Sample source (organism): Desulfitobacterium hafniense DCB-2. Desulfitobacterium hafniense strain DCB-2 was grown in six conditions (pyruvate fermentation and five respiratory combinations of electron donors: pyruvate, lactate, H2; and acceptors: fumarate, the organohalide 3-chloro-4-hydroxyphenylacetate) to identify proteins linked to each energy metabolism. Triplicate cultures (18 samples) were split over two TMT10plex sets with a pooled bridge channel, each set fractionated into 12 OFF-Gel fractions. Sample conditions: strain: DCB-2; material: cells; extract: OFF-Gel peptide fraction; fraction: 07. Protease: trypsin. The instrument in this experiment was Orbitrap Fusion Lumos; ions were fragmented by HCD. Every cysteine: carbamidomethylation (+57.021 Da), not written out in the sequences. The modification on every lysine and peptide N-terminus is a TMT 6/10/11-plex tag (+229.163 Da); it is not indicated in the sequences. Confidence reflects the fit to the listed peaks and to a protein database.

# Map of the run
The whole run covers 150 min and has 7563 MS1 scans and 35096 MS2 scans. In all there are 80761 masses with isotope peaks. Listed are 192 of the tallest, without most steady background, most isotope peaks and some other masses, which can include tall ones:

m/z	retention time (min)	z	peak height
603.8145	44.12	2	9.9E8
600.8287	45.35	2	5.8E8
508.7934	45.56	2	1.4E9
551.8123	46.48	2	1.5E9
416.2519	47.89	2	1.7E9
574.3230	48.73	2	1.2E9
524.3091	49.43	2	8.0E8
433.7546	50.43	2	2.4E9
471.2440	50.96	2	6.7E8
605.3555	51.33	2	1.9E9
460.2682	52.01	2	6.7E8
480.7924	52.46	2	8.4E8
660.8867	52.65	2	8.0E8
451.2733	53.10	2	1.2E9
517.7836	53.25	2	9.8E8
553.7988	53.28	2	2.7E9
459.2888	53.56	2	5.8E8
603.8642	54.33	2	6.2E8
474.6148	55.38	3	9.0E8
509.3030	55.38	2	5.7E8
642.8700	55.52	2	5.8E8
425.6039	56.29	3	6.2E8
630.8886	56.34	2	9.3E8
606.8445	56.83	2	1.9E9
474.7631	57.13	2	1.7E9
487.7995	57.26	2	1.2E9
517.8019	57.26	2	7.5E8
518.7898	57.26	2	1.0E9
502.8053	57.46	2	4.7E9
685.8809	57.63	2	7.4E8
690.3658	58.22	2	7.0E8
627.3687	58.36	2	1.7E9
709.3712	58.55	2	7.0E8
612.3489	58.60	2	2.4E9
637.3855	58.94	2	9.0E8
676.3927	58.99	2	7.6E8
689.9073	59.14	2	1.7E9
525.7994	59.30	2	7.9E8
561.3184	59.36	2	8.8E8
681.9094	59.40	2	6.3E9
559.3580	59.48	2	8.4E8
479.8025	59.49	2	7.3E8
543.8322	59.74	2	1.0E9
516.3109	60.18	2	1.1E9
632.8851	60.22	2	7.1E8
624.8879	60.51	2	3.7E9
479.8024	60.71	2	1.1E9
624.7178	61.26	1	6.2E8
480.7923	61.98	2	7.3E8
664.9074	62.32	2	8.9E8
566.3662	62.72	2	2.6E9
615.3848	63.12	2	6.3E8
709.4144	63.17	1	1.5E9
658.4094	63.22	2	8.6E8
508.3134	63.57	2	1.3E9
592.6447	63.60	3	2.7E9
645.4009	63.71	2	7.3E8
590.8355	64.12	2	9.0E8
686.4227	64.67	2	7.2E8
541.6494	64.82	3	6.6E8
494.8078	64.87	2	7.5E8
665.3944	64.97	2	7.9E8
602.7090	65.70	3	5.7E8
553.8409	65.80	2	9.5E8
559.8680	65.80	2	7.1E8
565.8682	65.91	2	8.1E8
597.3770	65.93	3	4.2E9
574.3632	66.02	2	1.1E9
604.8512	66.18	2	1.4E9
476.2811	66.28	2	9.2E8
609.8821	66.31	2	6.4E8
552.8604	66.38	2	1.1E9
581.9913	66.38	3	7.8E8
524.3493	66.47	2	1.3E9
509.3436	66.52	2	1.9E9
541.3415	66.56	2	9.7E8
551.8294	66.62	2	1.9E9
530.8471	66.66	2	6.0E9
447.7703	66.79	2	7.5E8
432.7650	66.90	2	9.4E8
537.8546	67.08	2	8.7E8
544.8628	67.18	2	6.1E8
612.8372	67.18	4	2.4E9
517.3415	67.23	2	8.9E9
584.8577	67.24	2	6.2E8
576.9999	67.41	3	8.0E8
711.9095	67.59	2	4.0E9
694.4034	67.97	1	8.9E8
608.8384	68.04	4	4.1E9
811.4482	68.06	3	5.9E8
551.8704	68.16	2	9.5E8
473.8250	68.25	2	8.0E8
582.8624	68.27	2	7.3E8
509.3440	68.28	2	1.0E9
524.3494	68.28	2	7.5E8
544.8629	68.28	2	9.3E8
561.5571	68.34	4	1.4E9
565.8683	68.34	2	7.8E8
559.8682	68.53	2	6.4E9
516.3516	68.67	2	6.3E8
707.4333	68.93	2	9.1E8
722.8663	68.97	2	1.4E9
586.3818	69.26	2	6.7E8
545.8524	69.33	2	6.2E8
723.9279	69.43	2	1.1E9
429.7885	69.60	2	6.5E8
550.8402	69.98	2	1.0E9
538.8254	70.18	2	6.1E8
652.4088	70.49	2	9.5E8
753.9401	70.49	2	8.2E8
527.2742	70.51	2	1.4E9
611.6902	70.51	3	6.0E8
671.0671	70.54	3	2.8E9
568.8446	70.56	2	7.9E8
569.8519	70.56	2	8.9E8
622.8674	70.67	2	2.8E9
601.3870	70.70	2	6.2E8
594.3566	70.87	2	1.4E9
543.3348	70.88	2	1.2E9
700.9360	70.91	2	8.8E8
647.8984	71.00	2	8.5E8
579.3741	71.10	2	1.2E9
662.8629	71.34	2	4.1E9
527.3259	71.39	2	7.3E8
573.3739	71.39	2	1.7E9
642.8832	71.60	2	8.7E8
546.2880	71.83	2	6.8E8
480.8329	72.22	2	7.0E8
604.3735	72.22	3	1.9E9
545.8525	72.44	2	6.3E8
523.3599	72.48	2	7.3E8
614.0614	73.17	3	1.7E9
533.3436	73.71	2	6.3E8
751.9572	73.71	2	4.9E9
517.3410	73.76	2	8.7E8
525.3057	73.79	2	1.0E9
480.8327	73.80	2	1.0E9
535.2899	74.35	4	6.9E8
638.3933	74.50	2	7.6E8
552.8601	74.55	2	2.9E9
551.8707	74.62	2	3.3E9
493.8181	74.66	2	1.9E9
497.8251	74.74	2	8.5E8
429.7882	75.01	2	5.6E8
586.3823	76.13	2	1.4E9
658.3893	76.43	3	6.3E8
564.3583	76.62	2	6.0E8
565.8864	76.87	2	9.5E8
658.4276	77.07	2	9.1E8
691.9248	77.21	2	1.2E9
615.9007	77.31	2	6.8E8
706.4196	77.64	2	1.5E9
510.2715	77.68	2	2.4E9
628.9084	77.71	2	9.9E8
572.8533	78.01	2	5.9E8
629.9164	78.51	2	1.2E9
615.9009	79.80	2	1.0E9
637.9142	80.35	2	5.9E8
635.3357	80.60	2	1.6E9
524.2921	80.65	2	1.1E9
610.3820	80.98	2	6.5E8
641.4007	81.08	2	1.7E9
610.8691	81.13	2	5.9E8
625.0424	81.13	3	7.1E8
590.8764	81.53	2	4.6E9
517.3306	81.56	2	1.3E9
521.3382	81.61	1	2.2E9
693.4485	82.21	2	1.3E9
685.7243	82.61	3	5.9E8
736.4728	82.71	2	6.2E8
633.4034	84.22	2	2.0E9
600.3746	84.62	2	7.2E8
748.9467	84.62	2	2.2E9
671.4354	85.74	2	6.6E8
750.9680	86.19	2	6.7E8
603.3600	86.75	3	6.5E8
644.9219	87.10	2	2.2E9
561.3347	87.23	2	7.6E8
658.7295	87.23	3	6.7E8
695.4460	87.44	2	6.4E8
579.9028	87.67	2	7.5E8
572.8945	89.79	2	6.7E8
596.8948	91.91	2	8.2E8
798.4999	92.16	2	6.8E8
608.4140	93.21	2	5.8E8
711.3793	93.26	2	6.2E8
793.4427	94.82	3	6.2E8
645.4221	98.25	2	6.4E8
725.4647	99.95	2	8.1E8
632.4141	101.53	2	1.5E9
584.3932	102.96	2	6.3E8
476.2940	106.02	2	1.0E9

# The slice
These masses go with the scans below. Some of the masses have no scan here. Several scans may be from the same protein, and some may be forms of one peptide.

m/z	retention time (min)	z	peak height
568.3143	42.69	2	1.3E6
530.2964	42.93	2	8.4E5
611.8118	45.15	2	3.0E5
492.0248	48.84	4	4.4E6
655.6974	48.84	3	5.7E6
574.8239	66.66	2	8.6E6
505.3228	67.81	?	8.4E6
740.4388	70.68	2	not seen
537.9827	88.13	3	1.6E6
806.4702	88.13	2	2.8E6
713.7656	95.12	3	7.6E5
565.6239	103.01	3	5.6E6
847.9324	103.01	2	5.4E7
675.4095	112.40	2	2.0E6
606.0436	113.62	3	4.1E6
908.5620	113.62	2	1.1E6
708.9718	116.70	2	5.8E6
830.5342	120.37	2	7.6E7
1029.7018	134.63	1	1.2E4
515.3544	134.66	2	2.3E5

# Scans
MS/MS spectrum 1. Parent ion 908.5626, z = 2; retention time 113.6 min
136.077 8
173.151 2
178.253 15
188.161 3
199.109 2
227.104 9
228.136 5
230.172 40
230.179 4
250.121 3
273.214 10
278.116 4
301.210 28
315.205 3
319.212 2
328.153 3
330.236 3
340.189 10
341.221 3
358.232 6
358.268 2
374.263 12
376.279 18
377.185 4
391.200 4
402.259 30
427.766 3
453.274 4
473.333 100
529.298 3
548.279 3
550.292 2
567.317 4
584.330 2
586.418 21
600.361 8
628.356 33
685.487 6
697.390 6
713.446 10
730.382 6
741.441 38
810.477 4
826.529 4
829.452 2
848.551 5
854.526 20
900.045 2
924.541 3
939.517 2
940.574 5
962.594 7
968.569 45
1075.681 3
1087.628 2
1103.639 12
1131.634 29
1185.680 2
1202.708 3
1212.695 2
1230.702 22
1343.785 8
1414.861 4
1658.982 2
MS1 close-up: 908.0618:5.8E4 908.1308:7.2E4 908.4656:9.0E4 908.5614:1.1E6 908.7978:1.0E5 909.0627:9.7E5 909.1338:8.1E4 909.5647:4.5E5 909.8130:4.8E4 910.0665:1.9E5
Fragment ions: 136.077 -> Imm-Y; 199.109 -> internal TP; 227.104 -> internal PE; 228.136 -> internal LN; 230.172 -> cleaved tag; 250.121 -> internal NY-CO; 273.214 -> a1; 278.116 -> internal NY; 301.210 -> b1; 328.153 -> internal TPE; 340.189 -> internal PEL; 341.221 -> internal LLN; 358.268 -> y1-H2O; 374.263 -> a2; 376.279 -> y1; 377.185 -> internal NYV; 391.200 -> internal LNY; 402.259 -> b2; 453.274 -> internal PELL; 473.333 -> y2; 567.317 -> internal PELLN; 586.418 -> y3; 600.361 -> a4; 628.356 -> b4; 685.487 -> y4; 713.446 -> a5; 730.382 -> internal PELLNY; 741.441 -> b5; 826.529 -> a6; 848.551 -> y5; 854.526 -> b6; 900.045 -> p-NH3++; 940.574 -> a7; 962.594 -> y6; 968.569 -> b7; 1075.681 -> y7; 1103.639 -> a8; 1131.634 -> b8; 1202.708 -> a9; 1212.695 -> b9-H2O; 1230.702 -> b9; 1343.785 -> b10; 1414.861 -> y10
Rank 1: ATPELLNYVLPK 99%
From: Riboflavin synthase (Dhaf_2809, B8FXB4)

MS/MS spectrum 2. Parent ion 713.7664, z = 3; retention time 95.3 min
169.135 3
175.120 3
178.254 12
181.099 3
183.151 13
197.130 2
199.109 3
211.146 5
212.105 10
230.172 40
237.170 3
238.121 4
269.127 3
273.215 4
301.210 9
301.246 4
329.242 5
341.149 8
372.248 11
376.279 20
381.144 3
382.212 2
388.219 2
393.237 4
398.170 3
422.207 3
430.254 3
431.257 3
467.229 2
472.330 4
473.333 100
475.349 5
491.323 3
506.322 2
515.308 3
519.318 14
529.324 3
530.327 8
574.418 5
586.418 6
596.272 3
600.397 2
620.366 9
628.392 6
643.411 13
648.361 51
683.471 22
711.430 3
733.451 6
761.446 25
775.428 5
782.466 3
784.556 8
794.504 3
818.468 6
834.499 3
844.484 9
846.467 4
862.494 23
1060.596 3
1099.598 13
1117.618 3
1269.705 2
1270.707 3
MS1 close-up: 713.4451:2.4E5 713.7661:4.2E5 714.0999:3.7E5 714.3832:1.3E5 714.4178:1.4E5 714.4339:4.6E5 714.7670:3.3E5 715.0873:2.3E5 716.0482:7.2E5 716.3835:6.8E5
Fragment ions: 230.172 -> cleaved tag; 301.246 -> a1; 329.242 -> b1; 376.279 -> y1; 475.349 -> y2; 515.308 -> b3; 574.418 -> y3; 600.397 -> a4; 628.392 -> b4; 711.430 -> b5-CH4SO; 775.428 -> b5; 782.466 -> b6-CH4SO; 784.556 -> y5; 818.468 -> a6; 846.467 -> b6
Rank 1: VEGIM[Oxidation]APVNAQPIVVK 90%
From: Uncharacterized protein (Dhaf_2778, B8FX83)

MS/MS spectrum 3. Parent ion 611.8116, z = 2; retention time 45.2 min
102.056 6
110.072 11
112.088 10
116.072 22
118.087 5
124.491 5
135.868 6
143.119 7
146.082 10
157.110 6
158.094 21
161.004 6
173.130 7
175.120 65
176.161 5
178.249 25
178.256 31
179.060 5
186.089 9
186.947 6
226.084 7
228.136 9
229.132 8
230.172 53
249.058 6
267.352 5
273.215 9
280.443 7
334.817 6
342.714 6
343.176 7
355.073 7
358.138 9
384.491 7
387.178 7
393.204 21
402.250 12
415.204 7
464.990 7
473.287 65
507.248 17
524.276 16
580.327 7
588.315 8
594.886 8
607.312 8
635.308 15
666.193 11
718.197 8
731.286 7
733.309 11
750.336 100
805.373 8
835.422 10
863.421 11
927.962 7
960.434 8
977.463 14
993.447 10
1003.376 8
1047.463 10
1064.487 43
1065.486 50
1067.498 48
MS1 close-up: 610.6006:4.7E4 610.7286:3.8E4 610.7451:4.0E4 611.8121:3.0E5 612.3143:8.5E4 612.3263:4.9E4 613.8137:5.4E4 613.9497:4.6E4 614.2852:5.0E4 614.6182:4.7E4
Fragment ions: 112.088 -> Imm-R-NH3; 157.110 -> y1-H2O; 158.094 -> y1-NH3; 175.120 -> y1; 229.132 -> y2-NH3; 230.172 -> cleaved tag; 343.176 -> y3-NH3; 358.138 -> internal NQD; 393.204 -> b1; 473.287 -> y4; 507.248 -> b2; 588.315 -> y5; 607.312 -> a3; 635.308 -> b3; 733.309 -> b4-NH3; 750.336 -> b4; 835.422 -> a5; 863.421 -> b5; 960.434 -> b6-NH3; 977.463 -> b6
Rank 1: M[Dioxidation]NQDLNAR 90%
From: Uncharacterized protein (Dhaf_2679, B8FW93)

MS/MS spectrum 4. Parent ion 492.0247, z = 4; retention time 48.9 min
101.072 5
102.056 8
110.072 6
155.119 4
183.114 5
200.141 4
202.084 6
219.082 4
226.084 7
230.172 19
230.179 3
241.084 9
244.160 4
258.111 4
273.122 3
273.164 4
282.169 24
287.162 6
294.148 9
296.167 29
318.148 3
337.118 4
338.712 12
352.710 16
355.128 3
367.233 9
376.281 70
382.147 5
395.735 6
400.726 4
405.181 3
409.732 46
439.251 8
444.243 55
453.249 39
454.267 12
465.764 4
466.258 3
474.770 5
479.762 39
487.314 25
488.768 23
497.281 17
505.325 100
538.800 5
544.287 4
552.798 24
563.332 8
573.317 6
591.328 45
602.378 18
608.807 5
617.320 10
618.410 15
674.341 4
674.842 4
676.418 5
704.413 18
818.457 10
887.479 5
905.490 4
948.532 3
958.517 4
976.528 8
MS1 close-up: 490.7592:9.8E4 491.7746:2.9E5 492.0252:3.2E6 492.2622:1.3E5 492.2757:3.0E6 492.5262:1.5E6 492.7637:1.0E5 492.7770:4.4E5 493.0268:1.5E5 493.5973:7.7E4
Fragment ions: 101.072 -> Imm-Q; 102.056 -> Imm-E; 110.072 -> Imm-H; 202.084 -> internal NS; 230.172 -> cleaved tag; 244.160 -> y2-H2O++; 258.111 -> internal QE; 273.122 -> internal NSA; 287.162 -> b3-H2O++; 296.167 -> b3++; 352.710 -> b4++; 367.233 -> b1; 376.281 -> y1; 400.726 -> b5-H2O++; 409.732 -> b5++; 444.243 -> b6-H2O++; 453.249 -> b6++; 454.267 -> b2; 479.762 -> b7-H2O++; 487.314 -> y2-H2O; 488.768 -> b7++; 505.325 -> y2; 544.287 -> b8-NH3++; 552.798 -> b8++; 563.332 -> a3; 573.317 -> b3-H2O; 591.328 -> b3; 608.807 -> b9-NH3++; 617.320 -> b9++; 618.410 -> y3; 674.341 -> b10++; 674.842 -> b10++ isotope; 676.418 -> a4; 704.413 -> b4; 818.457 -> b5; 887.479 -> b6-H2O; 905.490 -> b6; 948.532 -> a7; 958.517 -> b7-H2O; 976.528 -> b7
Rank 1: HSHINSAQENIEK 99%
From: Uncharacterized protein (Dhaf_2679, B8FW93)

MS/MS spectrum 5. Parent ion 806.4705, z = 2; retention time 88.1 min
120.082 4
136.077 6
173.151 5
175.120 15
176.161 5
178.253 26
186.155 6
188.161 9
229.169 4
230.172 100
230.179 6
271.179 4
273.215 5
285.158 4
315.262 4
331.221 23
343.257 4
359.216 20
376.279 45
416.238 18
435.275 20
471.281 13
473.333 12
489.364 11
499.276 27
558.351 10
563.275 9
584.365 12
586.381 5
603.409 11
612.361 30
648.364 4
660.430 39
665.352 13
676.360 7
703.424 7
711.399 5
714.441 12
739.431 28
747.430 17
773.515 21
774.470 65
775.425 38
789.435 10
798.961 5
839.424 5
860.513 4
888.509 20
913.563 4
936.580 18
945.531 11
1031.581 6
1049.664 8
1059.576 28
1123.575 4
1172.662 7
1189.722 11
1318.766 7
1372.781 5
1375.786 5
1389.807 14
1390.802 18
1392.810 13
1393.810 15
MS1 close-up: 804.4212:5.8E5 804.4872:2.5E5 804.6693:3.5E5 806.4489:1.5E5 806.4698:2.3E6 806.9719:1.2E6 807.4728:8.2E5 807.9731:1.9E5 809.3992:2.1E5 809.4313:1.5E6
Fragment ions: 136.077 -> Imm-Y; 230.172 -> cleaved tag; 285.158 -> internal LGN; 331.221 -> a1; 359.216 -> b1; 376.279 -> y1; 416.238 -> b2; 489.364 -> y2; 499.276 -> b3-CH4SO; 563.275 -> b3; 586.381 -> y3-NH3; 603.409 -> y3; 612.361 -> b4-CH4SO; 648.364 -> a4; 660.430 -> y4; 676.360 -> b4; 773.515 -> y5; 774.470 -> p-CH4SO++; 775.425 -> b5-CH4SO; 839.424 -> b5; 888.509 -> b6-CH4SO; 936.580 -> y6; 945.531 -> b7-CH4SO; 1049.664 -> y7; 1059.576 -> b8-CH4SO; 1123.575 -> b8; 1172.662 -> b9-CH4SO; 1189.722 -> y9-CH4SO
Rank 1: EGM[Oxidation]LYLGNIK 99%
From: Uncharacterized protein (Dhaf_2778, B8FX83)

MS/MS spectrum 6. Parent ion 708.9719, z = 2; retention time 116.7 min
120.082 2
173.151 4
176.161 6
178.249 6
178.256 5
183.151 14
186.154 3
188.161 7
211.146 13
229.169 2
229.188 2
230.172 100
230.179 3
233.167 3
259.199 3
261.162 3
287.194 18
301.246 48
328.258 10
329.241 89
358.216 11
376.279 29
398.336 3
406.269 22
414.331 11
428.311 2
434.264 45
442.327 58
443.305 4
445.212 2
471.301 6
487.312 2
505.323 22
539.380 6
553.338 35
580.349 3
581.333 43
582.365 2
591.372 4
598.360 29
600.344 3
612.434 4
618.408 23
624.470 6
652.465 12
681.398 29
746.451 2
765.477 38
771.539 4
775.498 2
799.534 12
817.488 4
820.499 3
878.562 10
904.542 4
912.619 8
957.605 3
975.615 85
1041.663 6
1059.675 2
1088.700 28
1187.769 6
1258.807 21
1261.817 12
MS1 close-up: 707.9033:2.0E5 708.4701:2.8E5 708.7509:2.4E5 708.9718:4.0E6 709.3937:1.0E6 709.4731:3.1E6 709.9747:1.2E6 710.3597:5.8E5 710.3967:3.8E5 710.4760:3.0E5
Fragment ions: 120.082 -> Imm-F; 183.151 -> internal LP-CO; 211.146 -> internal LP; 230.172 -> cleaved tag; 233.167 -> internal IF-CO; 261.162 -> internal IF; 301.246 -> a1; 329.241 -> b1; 358.216 -> internal PIF; 376.279 -> y1; 414.331 -> a2; 442.327 -> b2; 471.301 -> internal LPIF; 487.312 -> y2-H2O; 505.323 -> y2; 539.380 -> b3; 600.344 -> internal PIFLE; 618.408 -> y3; 624.470 -> a4; 652.465 -> b4; 765.477 -> y4; 771.539 -> a5; 799.534 -> b5; 878.562 -> y5; 912.619 -> b6; 957.605 -> y6-H2O; 975.615 -> y6; 1041.663 -> b7; 1088.700 -> y7
Rank 1: VLPIFLEK 99%
From: Short-chain dehydrogenase/reductase SDR (Dhaf_2647, B8FW61)

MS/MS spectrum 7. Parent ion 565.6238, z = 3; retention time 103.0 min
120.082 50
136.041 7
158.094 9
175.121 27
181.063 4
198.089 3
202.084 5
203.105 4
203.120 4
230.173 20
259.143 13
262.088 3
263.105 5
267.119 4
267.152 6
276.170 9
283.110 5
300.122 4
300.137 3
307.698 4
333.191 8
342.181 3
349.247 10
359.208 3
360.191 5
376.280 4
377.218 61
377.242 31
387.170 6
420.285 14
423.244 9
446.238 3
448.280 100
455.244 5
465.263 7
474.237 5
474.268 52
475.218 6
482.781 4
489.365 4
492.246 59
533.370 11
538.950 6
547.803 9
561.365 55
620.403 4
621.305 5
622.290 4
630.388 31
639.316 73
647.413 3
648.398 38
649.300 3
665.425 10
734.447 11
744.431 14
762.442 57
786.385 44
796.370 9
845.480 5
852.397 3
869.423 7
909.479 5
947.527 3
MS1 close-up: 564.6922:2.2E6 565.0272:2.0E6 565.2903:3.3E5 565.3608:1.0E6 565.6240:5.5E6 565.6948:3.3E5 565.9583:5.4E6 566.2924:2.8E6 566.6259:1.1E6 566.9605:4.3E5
Fragment ions: 120.082 -> Imm-F; 158.094 -> y1-NH3; 175.121 -> y1; 202.084 -> internal SN; 203.105 -> internal TT; 230.173 -> cleaved tag; 259.143 -> y2-NH3; 262.088 -> internal NM[Oxidation]; 263.105 -> internal FD; 276.170 -> y2; 349.247 -> a1; 359.208 -> y3-H2O; 360.191 -> y3-NH3; 377.218 -> y3; 377.242 -> b1; 420.285 -> a2; 448.280 -> b2; 474.237 -> y4-H2O; 475.218 -> y4-NH3; 492.246 -> y4; 533.370 -> a3; 561.365 -> b3; 620.403 -> a4; 621.305 -> y5-H2O; 622.290 -> y5-NH3; 630.388 -> b4-H2O; 639.316 -> y5; 648.398 -> b4; 734.447 -> a5; 744.431 -> b5-H2O; 762.442 -> b5; 786.385 -> y6; 845.480 -> b6-CH4SO; 869.423 -> y7-CH4SO; 909.479 -> b6
Rank 1: FAISNM[Oxidation]FFDTTR 99%
From: Tryptophanase (tnaA, Q24Q61)

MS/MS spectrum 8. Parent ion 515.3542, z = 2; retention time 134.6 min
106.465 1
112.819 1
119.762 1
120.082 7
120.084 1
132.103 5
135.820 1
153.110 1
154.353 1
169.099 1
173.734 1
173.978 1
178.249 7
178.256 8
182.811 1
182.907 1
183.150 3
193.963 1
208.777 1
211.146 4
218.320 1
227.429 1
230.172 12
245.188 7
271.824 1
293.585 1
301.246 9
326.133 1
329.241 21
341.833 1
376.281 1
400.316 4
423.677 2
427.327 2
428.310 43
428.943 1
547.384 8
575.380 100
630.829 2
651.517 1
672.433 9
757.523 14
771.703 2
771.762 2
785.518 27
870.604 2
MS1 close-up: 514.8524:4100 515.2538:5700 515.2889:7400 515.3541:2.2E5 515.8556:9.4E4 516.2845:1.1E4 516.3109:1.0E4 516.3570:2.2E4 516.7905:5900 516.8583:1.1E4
Fragment ions: 120.082 -> Imm-F; 132.103 -> y1; 183.150 -> internal PL-CO; 211.146 -> internal PL; 230.172 -> cleaved tag; 245.188 -> y2; 301.246 -> a1; 329.241 -> b1; 400.316 -> a2; 428.310 -> b2; 547.384 -> a3; 575.380 -> b3; 672.433 -> b4; 757.523 -> a5; 785.518 -> b5
Rank 1: VVFPLLL 98%
From: Tryptophanase (tnaA, Q24Q61)

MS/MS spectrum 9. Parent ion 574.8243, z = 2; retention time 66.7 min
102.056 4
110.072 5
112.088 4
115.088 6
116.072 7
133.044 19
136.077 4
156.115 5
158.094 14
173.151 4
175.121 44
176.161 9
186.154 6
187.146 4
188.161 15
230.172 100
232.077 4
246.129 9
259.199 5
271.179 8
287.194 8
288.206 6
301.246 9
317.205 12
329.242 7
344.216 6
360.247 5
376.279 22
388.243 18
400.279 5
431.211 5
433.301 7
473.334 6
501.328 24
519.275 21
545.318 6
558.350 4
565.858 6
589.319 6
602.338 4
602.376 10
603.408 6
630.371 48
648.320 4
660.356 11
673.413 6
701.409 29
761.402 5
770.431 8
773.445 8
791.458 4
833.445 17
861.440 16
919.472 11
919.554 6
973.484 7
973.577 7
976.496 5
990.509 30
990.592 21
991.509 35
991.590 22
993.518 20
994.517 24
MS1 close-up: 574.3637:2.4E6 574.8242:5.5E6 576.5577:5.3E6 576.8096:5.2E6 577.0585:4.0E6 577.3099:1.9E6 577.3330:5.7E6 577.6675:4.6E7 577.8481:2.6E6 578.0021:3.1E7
Fragment ions: 102.056 -> Imm-E; 112.088 -> Imm-R-NH3; 133.044 -> Imm-C(cam); 158.094 -> y1-NH3; 175.121 -> y1; 230.172 -> cleaved tag; 259.199 -> a1; 271.179 -> y2-NH3; 287.194 -> b1; 288.206 -> y2; 360.247 -> a2; 388.243 -> b2; 431.211 -> y3-NH3; 473.334 -> a3; 501.328 -> b3; 519.275 -> y4; 602.376 -> a4; 630.371 -> b4; 648.320 -> y5; 673.413 -> a5; 701.409 -> b5; 761.402 -> y6; 833.445 -> a6; 861.440 -> b6
Rank 1: GTLEACLR 99%
From: Glycosyl transferase family 2 (Dhaf_4474, B8FWH8)

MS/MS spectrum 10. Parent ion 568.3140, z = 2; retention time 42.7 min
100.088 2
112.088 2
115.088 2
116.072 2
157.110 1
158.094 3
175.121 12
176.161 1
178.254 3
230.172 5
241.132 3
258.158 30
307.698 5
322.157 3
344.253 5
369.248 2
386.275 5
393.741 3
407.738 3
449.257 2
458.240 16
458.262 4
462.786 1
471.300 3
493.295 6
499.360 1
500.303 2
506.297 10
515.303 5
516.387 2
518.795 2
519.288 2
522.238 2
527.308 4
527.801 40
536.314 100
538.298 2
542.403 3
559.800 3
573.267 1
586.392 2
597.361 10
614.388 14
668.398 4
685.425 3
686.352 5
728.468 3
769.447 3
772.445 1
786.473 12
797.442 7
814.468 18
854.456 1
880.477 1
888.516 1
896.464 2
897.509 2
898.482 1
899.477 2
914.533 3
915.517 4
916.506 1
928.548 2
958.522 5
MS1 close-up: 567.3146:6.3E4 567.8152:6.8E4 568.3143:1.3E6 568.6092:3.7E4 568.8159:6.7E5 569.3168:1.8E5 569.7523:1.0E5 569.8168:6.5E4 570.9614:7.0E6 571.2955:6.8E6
Fragment ions: 112.088 -> Imm-R-NH3; 157.110 -> y1-H2O; 158.094 -> y1-NH3; 175.121 -> y1; 230.172 -> cleaved tag; 258.158 -> y2-CH4SO; 322.157 -> y2; 386.275 -> b1; 407.738 -> b5++; 458.240 -> y4-CH4SO; 499.360 -> b2; 522.238 -> y4; 536.314 -> p-CH4SO++; 559.800 -> p-NH3++; 573.267 -> y5-CH4SO; 586.392 -> a3; 597.361 -> b3-NH3; 614.388 -> b3; 668.398 -> b4-NH3; 685.425 -> b4; 686.352 -> y6-CH4SO; 786.473 -> a5; 797.442 -> b5-NH3; 814.468 -> b5; 897.509 -> b6-CH4SO
Rank 1: RLDAEM[Oxidation]R 99%
From: Uncharacterized protein (Dhaf_2465, B8FU79)

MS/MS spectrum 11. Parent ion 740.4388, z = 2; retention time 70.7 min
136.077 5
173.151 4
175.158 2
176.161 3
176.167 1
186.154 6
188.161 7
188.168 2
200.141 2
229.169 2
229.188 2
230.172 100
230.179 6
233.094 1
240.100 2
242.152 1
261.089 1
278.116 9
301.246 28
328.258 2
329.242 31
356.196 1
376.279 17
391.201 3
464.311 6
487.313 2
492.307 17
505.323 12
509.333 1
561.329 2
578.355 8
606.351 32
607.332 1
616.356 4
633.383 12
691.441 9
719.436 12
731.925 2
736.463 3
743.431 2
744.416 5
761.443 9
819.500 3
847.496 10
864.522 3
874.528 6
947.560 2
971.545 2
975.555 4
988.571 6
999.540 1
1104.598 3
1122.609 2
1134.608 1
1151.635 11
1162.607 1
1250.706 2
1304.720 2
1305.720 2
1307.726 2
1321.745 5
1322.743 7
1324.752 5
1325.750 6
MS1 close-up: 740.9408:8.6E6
Fragment ions: 136.077 -> Imm-Y; 230.172 -> cleaved tag; 242.152 -> internal LQ; 278.116 -> internal YN; 301.246 -> a1; 329.242 -> b1; 356.196 -> internal NLQ; 376.279 -> y1; 391.201 -> internal YNL; 464.311 -> a2; 487.313 -> y2-H2O; 492.307 -> b2; 505.323 -> y2; 578.355 -> a3; 606.351 -> b3; 616.356 -> y3-NH3; 633.383 -> y3; 691.441 -> a4; 719.436 -> b4; 731.925 -> p-NH3++; 743.431 -> y4-H2O; 744.416 -> y4-NH3; 761.443 -> y4; 819.500 -> a5; 847.496 -> b5; 874.528 -> y5; 947.560 -> a6; 971.545 -> y6-NH3; 975.555 -> b6; 988.571 -> y6; 1104.598 -> b7; 1134.608 -> y7-NH3; 1151.635 -> y7
Rank 1: VYNLQQEK 99%
From: Uncharacterized protein (Dhaf_2778, B8FX83)

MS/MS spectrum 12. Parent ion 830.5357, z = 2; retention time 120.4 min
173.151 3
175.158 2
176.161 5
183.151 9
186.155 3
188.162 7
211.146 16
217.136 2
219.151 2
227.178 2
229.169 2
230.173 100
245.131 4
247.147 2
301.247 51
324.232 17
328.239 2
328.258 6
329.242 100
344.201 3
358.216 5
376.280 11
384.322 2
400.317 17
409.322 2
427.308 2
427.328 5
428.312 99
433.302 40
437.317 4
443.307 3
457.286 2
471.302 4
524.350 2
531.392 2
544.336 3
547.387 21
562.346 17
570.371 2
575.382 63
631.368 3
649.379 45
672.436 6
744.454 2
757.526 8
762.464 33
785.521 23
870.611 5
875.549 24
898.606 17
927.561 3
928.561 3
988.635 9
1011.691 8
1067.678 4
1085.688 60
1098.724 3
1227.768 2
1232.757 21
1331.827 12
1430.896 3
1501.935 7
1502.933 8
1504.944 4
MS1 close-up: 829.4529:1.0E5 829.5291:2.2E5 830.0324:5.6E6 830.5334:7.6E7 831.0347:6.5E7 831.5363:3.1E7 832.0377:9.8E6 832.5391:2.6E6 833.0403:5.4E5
Compared with scan 8, this peptide measures about 630.36 Da heavier. The peaks in common include that scan's b1, b2, b3, b4 and b5. Moved by the same mass: that scan's y1 to 762.464 (y5 here), y2 to 875.549 (y6 here).
Fragment ions: 183.151 -> internal PL-CO; 211.146 -> internal PL; 217.136 -> internal FP-CO; 219.151 -> internal VF-CO; 227.178 -> internal LL; 230.173 -> cleaved tag; 245.131 -> internal FP; 247.147 -> internal VF; 301.247 -> a1; 324.232 -> internal PLL; 329.242 -> b1; 344.201 -> internal VFP; 358.216 -> internal FPL; 376.280 -> y1; 400.317 -> a2; 428.312 -> b2; 433.302 -> y2; 437.317 -> internal PLLL; 457.286 -> internal VFPL; 471.302 -> internal FPLL; 524.350 -> internal PLLLS; 544.336 -> y3-H2O; 547.387 -> a3; 562.346 -> y3; 575.382 -> b3; 631.368 -> y4-H2O; 649.379 -> y4; 672.436 -> b4; 744.454 -> y5-H2O; 757.526 -> a5; 762.464 -> y5; 785.521 -> b5; 870.611 -> a6; 875.549 -> y6; 898.606 -> b6; 988.635 -> y7; 1011.691 -> b7; 1067.678 -> y8-H2O; 1085.688 -> y8; 1098.724 -> b8; 1227.768 -> b9; 1232.757 -> y9; 1331.827 -> y10
Rank 1: VVFPLLLSEGK 99%
From: Tryptophanase (tnaA, Q24Q61)

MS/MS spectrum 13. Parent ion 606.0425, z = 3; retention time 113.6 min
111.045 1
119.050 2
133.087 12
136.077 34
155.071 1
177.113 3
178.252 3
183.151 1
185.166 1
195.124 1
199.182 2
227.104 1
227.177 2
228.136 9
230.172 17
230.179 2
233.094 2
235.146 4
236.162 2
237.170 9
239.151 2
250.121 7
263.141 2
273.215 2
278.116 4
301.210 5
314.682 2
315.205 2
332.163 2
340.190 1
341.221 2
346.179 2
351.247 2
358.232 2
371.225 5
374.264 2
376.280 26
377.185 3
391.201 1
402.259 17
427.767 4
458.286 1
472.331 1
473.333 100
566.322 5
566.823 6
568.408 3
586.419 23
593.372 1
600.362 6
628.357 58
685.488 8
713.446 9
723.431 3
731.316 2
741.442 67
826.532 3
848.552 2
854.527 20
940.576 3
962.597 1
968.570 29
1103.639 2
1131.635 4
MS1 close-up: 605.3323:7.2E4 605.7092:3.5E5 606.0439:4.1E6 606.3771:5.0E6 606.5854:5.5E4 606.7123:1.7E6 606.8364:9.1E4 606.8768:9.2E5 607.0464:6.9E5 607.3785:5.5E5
Same neutral mass as scan 1, at another charge and at about the same time. The peaks in common include scan 1's b7, b8, y1, y2, y3, y4, y5 and y6.
Fragment ions: 136.077 -> Imm-Y; 199.182 -> internal LL-CO; 227.104 -> internal PE; 227.177 -> internal LL; 228.136 -> internal LN; 230.172 -> cleaved tag; 235.146 -> internal YV-CO; 237.170 -> y2++; 250.121 -> internal NY-CO; 263.141 -> internal YV; 273.215 -> a1; 278.116 -> internal NY; 301.210 -> b1; 340.190 -> internal PEL; 341.221 -> internal LLN; 374.264 -> a2; 376.280 -> y1; 377.185 -> internal NYV; 391.201 -> internal LNY; 402.259 -> b2; 473.333 -> y2; 568.408 -> y3-H2O; 586.419 -> y3; 600.362 -> a4; 628.357 -> b4; 685.488 -> y4; 713.446 -> a5; 723.431 -> b5-H2O; 741.442 -> b5; 826.532 -> a6; 848.552 -> y5; 854.527 -> b6; 940.576 -> a7; 962.597 -> y6; 968.570 -> b7; 1103.639 -> a8; 1131.635 -> b8
Rank 1: ATPELLNYVLPK 99%
From: Riboflavin synthase (Dhaf_2809, B8FXB4)

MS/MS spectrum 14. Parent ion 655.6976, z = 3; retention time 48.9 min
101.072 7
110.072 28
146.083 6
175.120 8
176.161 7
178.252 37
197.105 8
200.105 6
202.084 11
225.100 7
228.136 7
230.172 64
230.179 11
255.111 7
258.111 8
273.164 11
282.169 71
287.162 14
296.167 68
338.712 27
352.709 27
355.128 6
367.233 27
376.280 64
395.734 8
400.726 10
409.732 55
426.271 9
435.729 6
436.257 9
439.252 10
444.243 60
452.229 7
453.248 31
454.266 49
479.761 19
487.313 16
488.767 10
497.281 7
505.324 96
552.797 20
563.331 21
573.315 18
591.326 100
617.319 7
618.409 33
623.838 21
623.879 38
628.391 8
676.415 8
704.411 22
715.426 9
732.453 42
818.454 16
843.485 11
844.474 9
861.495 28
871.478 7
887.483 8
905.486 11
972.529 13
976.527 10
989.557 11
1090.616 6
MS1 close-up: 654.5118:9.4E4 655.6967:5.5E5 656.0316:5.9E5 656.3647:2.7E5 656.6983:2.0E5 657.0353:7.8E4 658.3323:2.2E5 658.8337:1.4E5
The same neutral mass as scan 4, at another charge and at about the same time. Recurring here: scan 4's b6++, b7, b7++, b8++, b9++, y1, y2 and y3.
Fragment ions: 101.072 -> Imm-Q; 110.072 -> Imm-H; 197.105 -> internal SH-CO; 200.105 -> internal AQ; 202.084 -> internal NS; 225.100 -> internal SH; 228.136 -> internal IN; 230.172 -> cleaved tag; 258.111 -> internal QE; 287.162 -> b3-H2O++; 296.167 -> b3++; 352.709 -> b4++; 367.233 -> b1; 376.280 -> y1; 400.726 -> b5-H2O++; 409.732 -> b5++; 426.271 -> a2; 436.257 -> b2-H2O; 444.243 -> b6-H2O++; 452.229 -> internal SHIN; 453.248 -> b6++; 454.266 -> b2; 479.761 -> b7-H2O++; 487.313 -> y2-H2O; 488.767 -> b7++; 505.324 -> y2; 552.797 -> b8++; 563.331 -> a3; 573.315 -> b3-H2O; 591.326 -> b3; 617.319 -> b9++; 618.409 -> y3; 676.415 -> a4; 704.411 -> b4; 715.426 -> y4-NH3; 732.453 -> y4; 818.454 -> b5; 843.485 -> y5-H2O; 844.474 -> y5-NH3; 861.495 -> y5; 887.483 -> b6-H2O; 905.486 -> b6; 972.529 -> y6-NH3; 976.527 -> b7; 989.557 -> y6
Rank 1: HSHINSAQENIEK 99%
From: Uncharacterized protein (Dhaf_2679, B8FW93)

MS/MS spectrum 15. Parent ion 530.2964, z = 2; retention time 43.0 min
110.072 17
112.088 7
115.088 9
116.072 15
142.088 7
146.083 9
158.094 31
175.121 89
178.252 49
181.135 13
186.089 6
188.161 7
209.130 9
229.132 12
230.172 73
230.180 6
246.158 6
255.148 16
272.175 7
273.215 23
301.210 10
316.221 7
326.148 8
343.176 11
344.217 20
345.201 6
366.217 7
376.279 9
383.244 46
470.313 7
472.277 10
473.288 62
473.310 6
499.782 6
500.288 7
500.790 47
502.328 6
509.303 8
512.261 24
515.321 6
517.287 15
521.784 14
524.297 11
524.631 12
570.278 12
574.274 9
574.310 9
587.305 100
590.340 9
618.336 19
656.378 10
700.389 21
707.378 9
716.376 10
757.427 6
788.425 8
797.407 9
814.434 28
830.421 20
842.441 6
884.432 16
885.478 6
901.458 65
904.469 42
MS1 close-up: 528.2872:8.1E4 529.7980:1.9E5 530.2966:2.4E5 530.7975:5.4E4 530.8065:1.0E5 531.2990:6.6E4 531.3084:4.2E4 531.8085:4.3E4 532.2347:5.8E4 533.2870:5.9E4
Relative to scan 3, this peptide measures about 163.03 Da lighter. Shared peaks include that scan's y1 and y4. Moved by the same mass: scan 3's b2 to 344.217 (b1 here), b3 to 472.277 (b2 here), b4 to 587.305 (b3 here), b5 to 700.389 (b4 here), b6 to 814.434 (b5 here).
Fragment ions: 112.088 -> Imm-R-NH3; 158.094 -> y1-NH3; 175.121 -> y1; 229.132 -> y2-NH3; 230.172 -> cleaved tag; 246.158 -> y2; 316.221 -> a1; 343.176 -> y3-NH3; 344.217 -> b1; 472.277 -> b2; 473.288 -> y4; 521.784 -> p-NH3++; 570.278 -> b3-NH3; 587.305 -> b3; 700.389 -> b4; 716.376 -> y6; 797.407 -> b5-NH3; 814.434 -> b5; 885.478 -> b6
Rank 1: NQDLNAR 99%
From: Uncharacterized protein (Dhaf_2679, B8FW93)

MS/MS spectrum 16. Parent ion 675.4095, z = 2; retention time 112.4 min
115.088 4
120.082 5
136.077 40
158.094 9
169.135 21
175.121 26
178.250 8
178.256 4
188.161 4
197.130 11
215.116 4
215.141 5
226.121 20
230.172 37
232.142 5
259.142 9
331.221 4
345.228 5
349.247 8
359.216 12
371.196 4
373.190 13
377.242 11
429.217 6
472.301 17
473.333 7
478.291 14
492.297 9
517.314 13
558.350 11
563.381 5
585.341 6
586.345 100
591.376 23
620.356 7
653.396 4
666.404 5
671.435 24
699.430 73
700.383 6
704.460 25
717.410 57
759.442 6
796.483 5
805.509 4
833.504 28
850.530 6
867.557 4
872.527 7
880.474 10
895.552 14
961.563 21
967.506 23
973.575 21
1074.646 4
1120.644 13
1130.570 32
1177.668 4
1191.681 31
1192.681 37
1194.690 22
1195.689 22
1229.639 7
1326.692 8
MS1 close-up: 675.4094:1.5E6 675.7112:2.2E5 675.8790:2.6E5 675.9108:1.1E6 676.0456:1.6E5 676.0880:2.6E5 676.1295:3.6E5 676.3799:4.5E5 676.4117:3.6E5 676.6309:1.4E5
Fragment ions: 120.082 -> Imm-F; 158.094 -> y1-NH3; 175.121 -> y1; 230.172 -> cleaved tag; 259.142 -> y2-NH3; 349.247 -> a1; 371.196 -> internal LEQ; 377.242 -> b1; 478.291 -> b2; 517.314 -> y4; 563.381 -> a3; 591.376 -> b3; 666.404 -> p-H2O++; 704.460 -> b4; 759.442 -> y6; 805.509 -> a5; 833.504 -> b5; 872.527 -> y7; 961.563 -> b6; 973.575 -> y8; 1074.646 -> b7
Rank 1: FTLLEQLTR 99%
From: DUF1905 domain-containing protein (Dhaf_2322, B8FTB9)
Likely also present: ELNIPVYSYPQFLGR, charge 3, m/z 675.71; its peaks: 232.142 -> y2; 345.228 -> y3; 472.301 -> b2; 492.297 -> y4; 586.345 -> b3; 620.356 -> y5; 699.430 -> b4; 717.410 -> y6; 796.483 -> b5; 880.474 -> y7; 895.552 -> b6; 967.506 -> y8; 1130.570 -> y9; 1229.639 -> y10; 1326.692 -> y11

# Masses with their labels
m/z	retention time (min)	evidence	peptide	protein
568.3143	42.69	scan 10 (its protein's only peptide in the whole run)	RLDAEM[Oxidation]R	Uncharacterized protein (B8FU79) (rests on one peptide)
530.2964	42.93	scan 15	NQDLNAR	Uncharacterized protein (B8FW93)
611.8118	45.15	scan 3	M[Dioxidation]NQDLNAR	Uncharacterized protein (B8FW93)
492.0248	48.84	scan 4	HSHINSAQENIEK	Uncharacterized protein (B8FW93)
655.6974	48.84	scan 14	HSHINSAQENIEK	Uncharacterized protein (B8FW93)
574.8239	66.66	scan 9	GTLEACLR	Glycosyl transferase family 2 (B8FWH8)
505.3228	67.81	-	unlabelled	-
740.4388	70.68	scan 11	VYNLQQEK	Uncharacterized protein (B8FX83)
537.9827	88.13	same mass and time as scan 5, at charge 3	EGM[Oxidation]LYLGNIK	Uncharacterized protein (B8FX83)
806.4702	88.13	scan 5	EGM[Oxidation]LYLGNIK	Uncharacterized protein (B8FX83)
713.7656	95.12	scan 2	VEGIM[Oxidation]APVNAQPIVVK	Uncharacterized protein (B8FX83)
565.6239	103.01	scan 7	FAISNM[Oxidation]FFDTTR	tnaA
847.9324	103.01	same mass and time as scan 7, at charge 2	FAISNM[Oxidation]FFDTTR	tnaA
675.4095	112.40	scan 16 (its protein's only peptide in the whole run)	FTLLEQLTR	DUF1905 domain-containing protein (B8FTB9) (rests on one peptide)
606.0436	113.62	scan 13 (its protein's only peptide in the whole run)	ATPELLNYVLPK	Riboflavin synthase (B8FXB4) (rests on one peptide)
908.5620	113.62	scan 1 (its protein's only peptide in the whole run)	ATPELLNYVLPK	Riboflavin synthase (B8FXB4) (rests on one peptide)
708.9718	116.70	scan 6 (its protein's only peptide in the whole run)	VLPIFLEK	Short-chain dehydrogenase/reductase SDR (B8FW61) (rests on one peptide)
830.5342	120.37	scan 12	VVFPLLLSEGK	tnaA
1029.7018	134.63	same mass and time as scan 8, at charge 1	VVFPLLL	tnaA
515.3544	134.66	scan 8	VVFPLLL	tnaA

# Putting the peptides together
- Scans 2, 5 and 11: 3 peptides of Uncharacterized protein (Dhaf_2778, B8FX83). These scans cover residues 34-49, 82-89 and 310-319 of its 417 residues.
- Scans 3, 4, 14 and 15: 3 peptides of Uncharacterized protein (Dhaf_2679, B8FW93). These scans cover residues 26-33 and 230-242 of its 337 residues.
- Scans 7, 8 and 12: 3 peptides of Tryptophanase (tnaA, Q24Q61). These scans cover residues 112-134 of its 467 residues.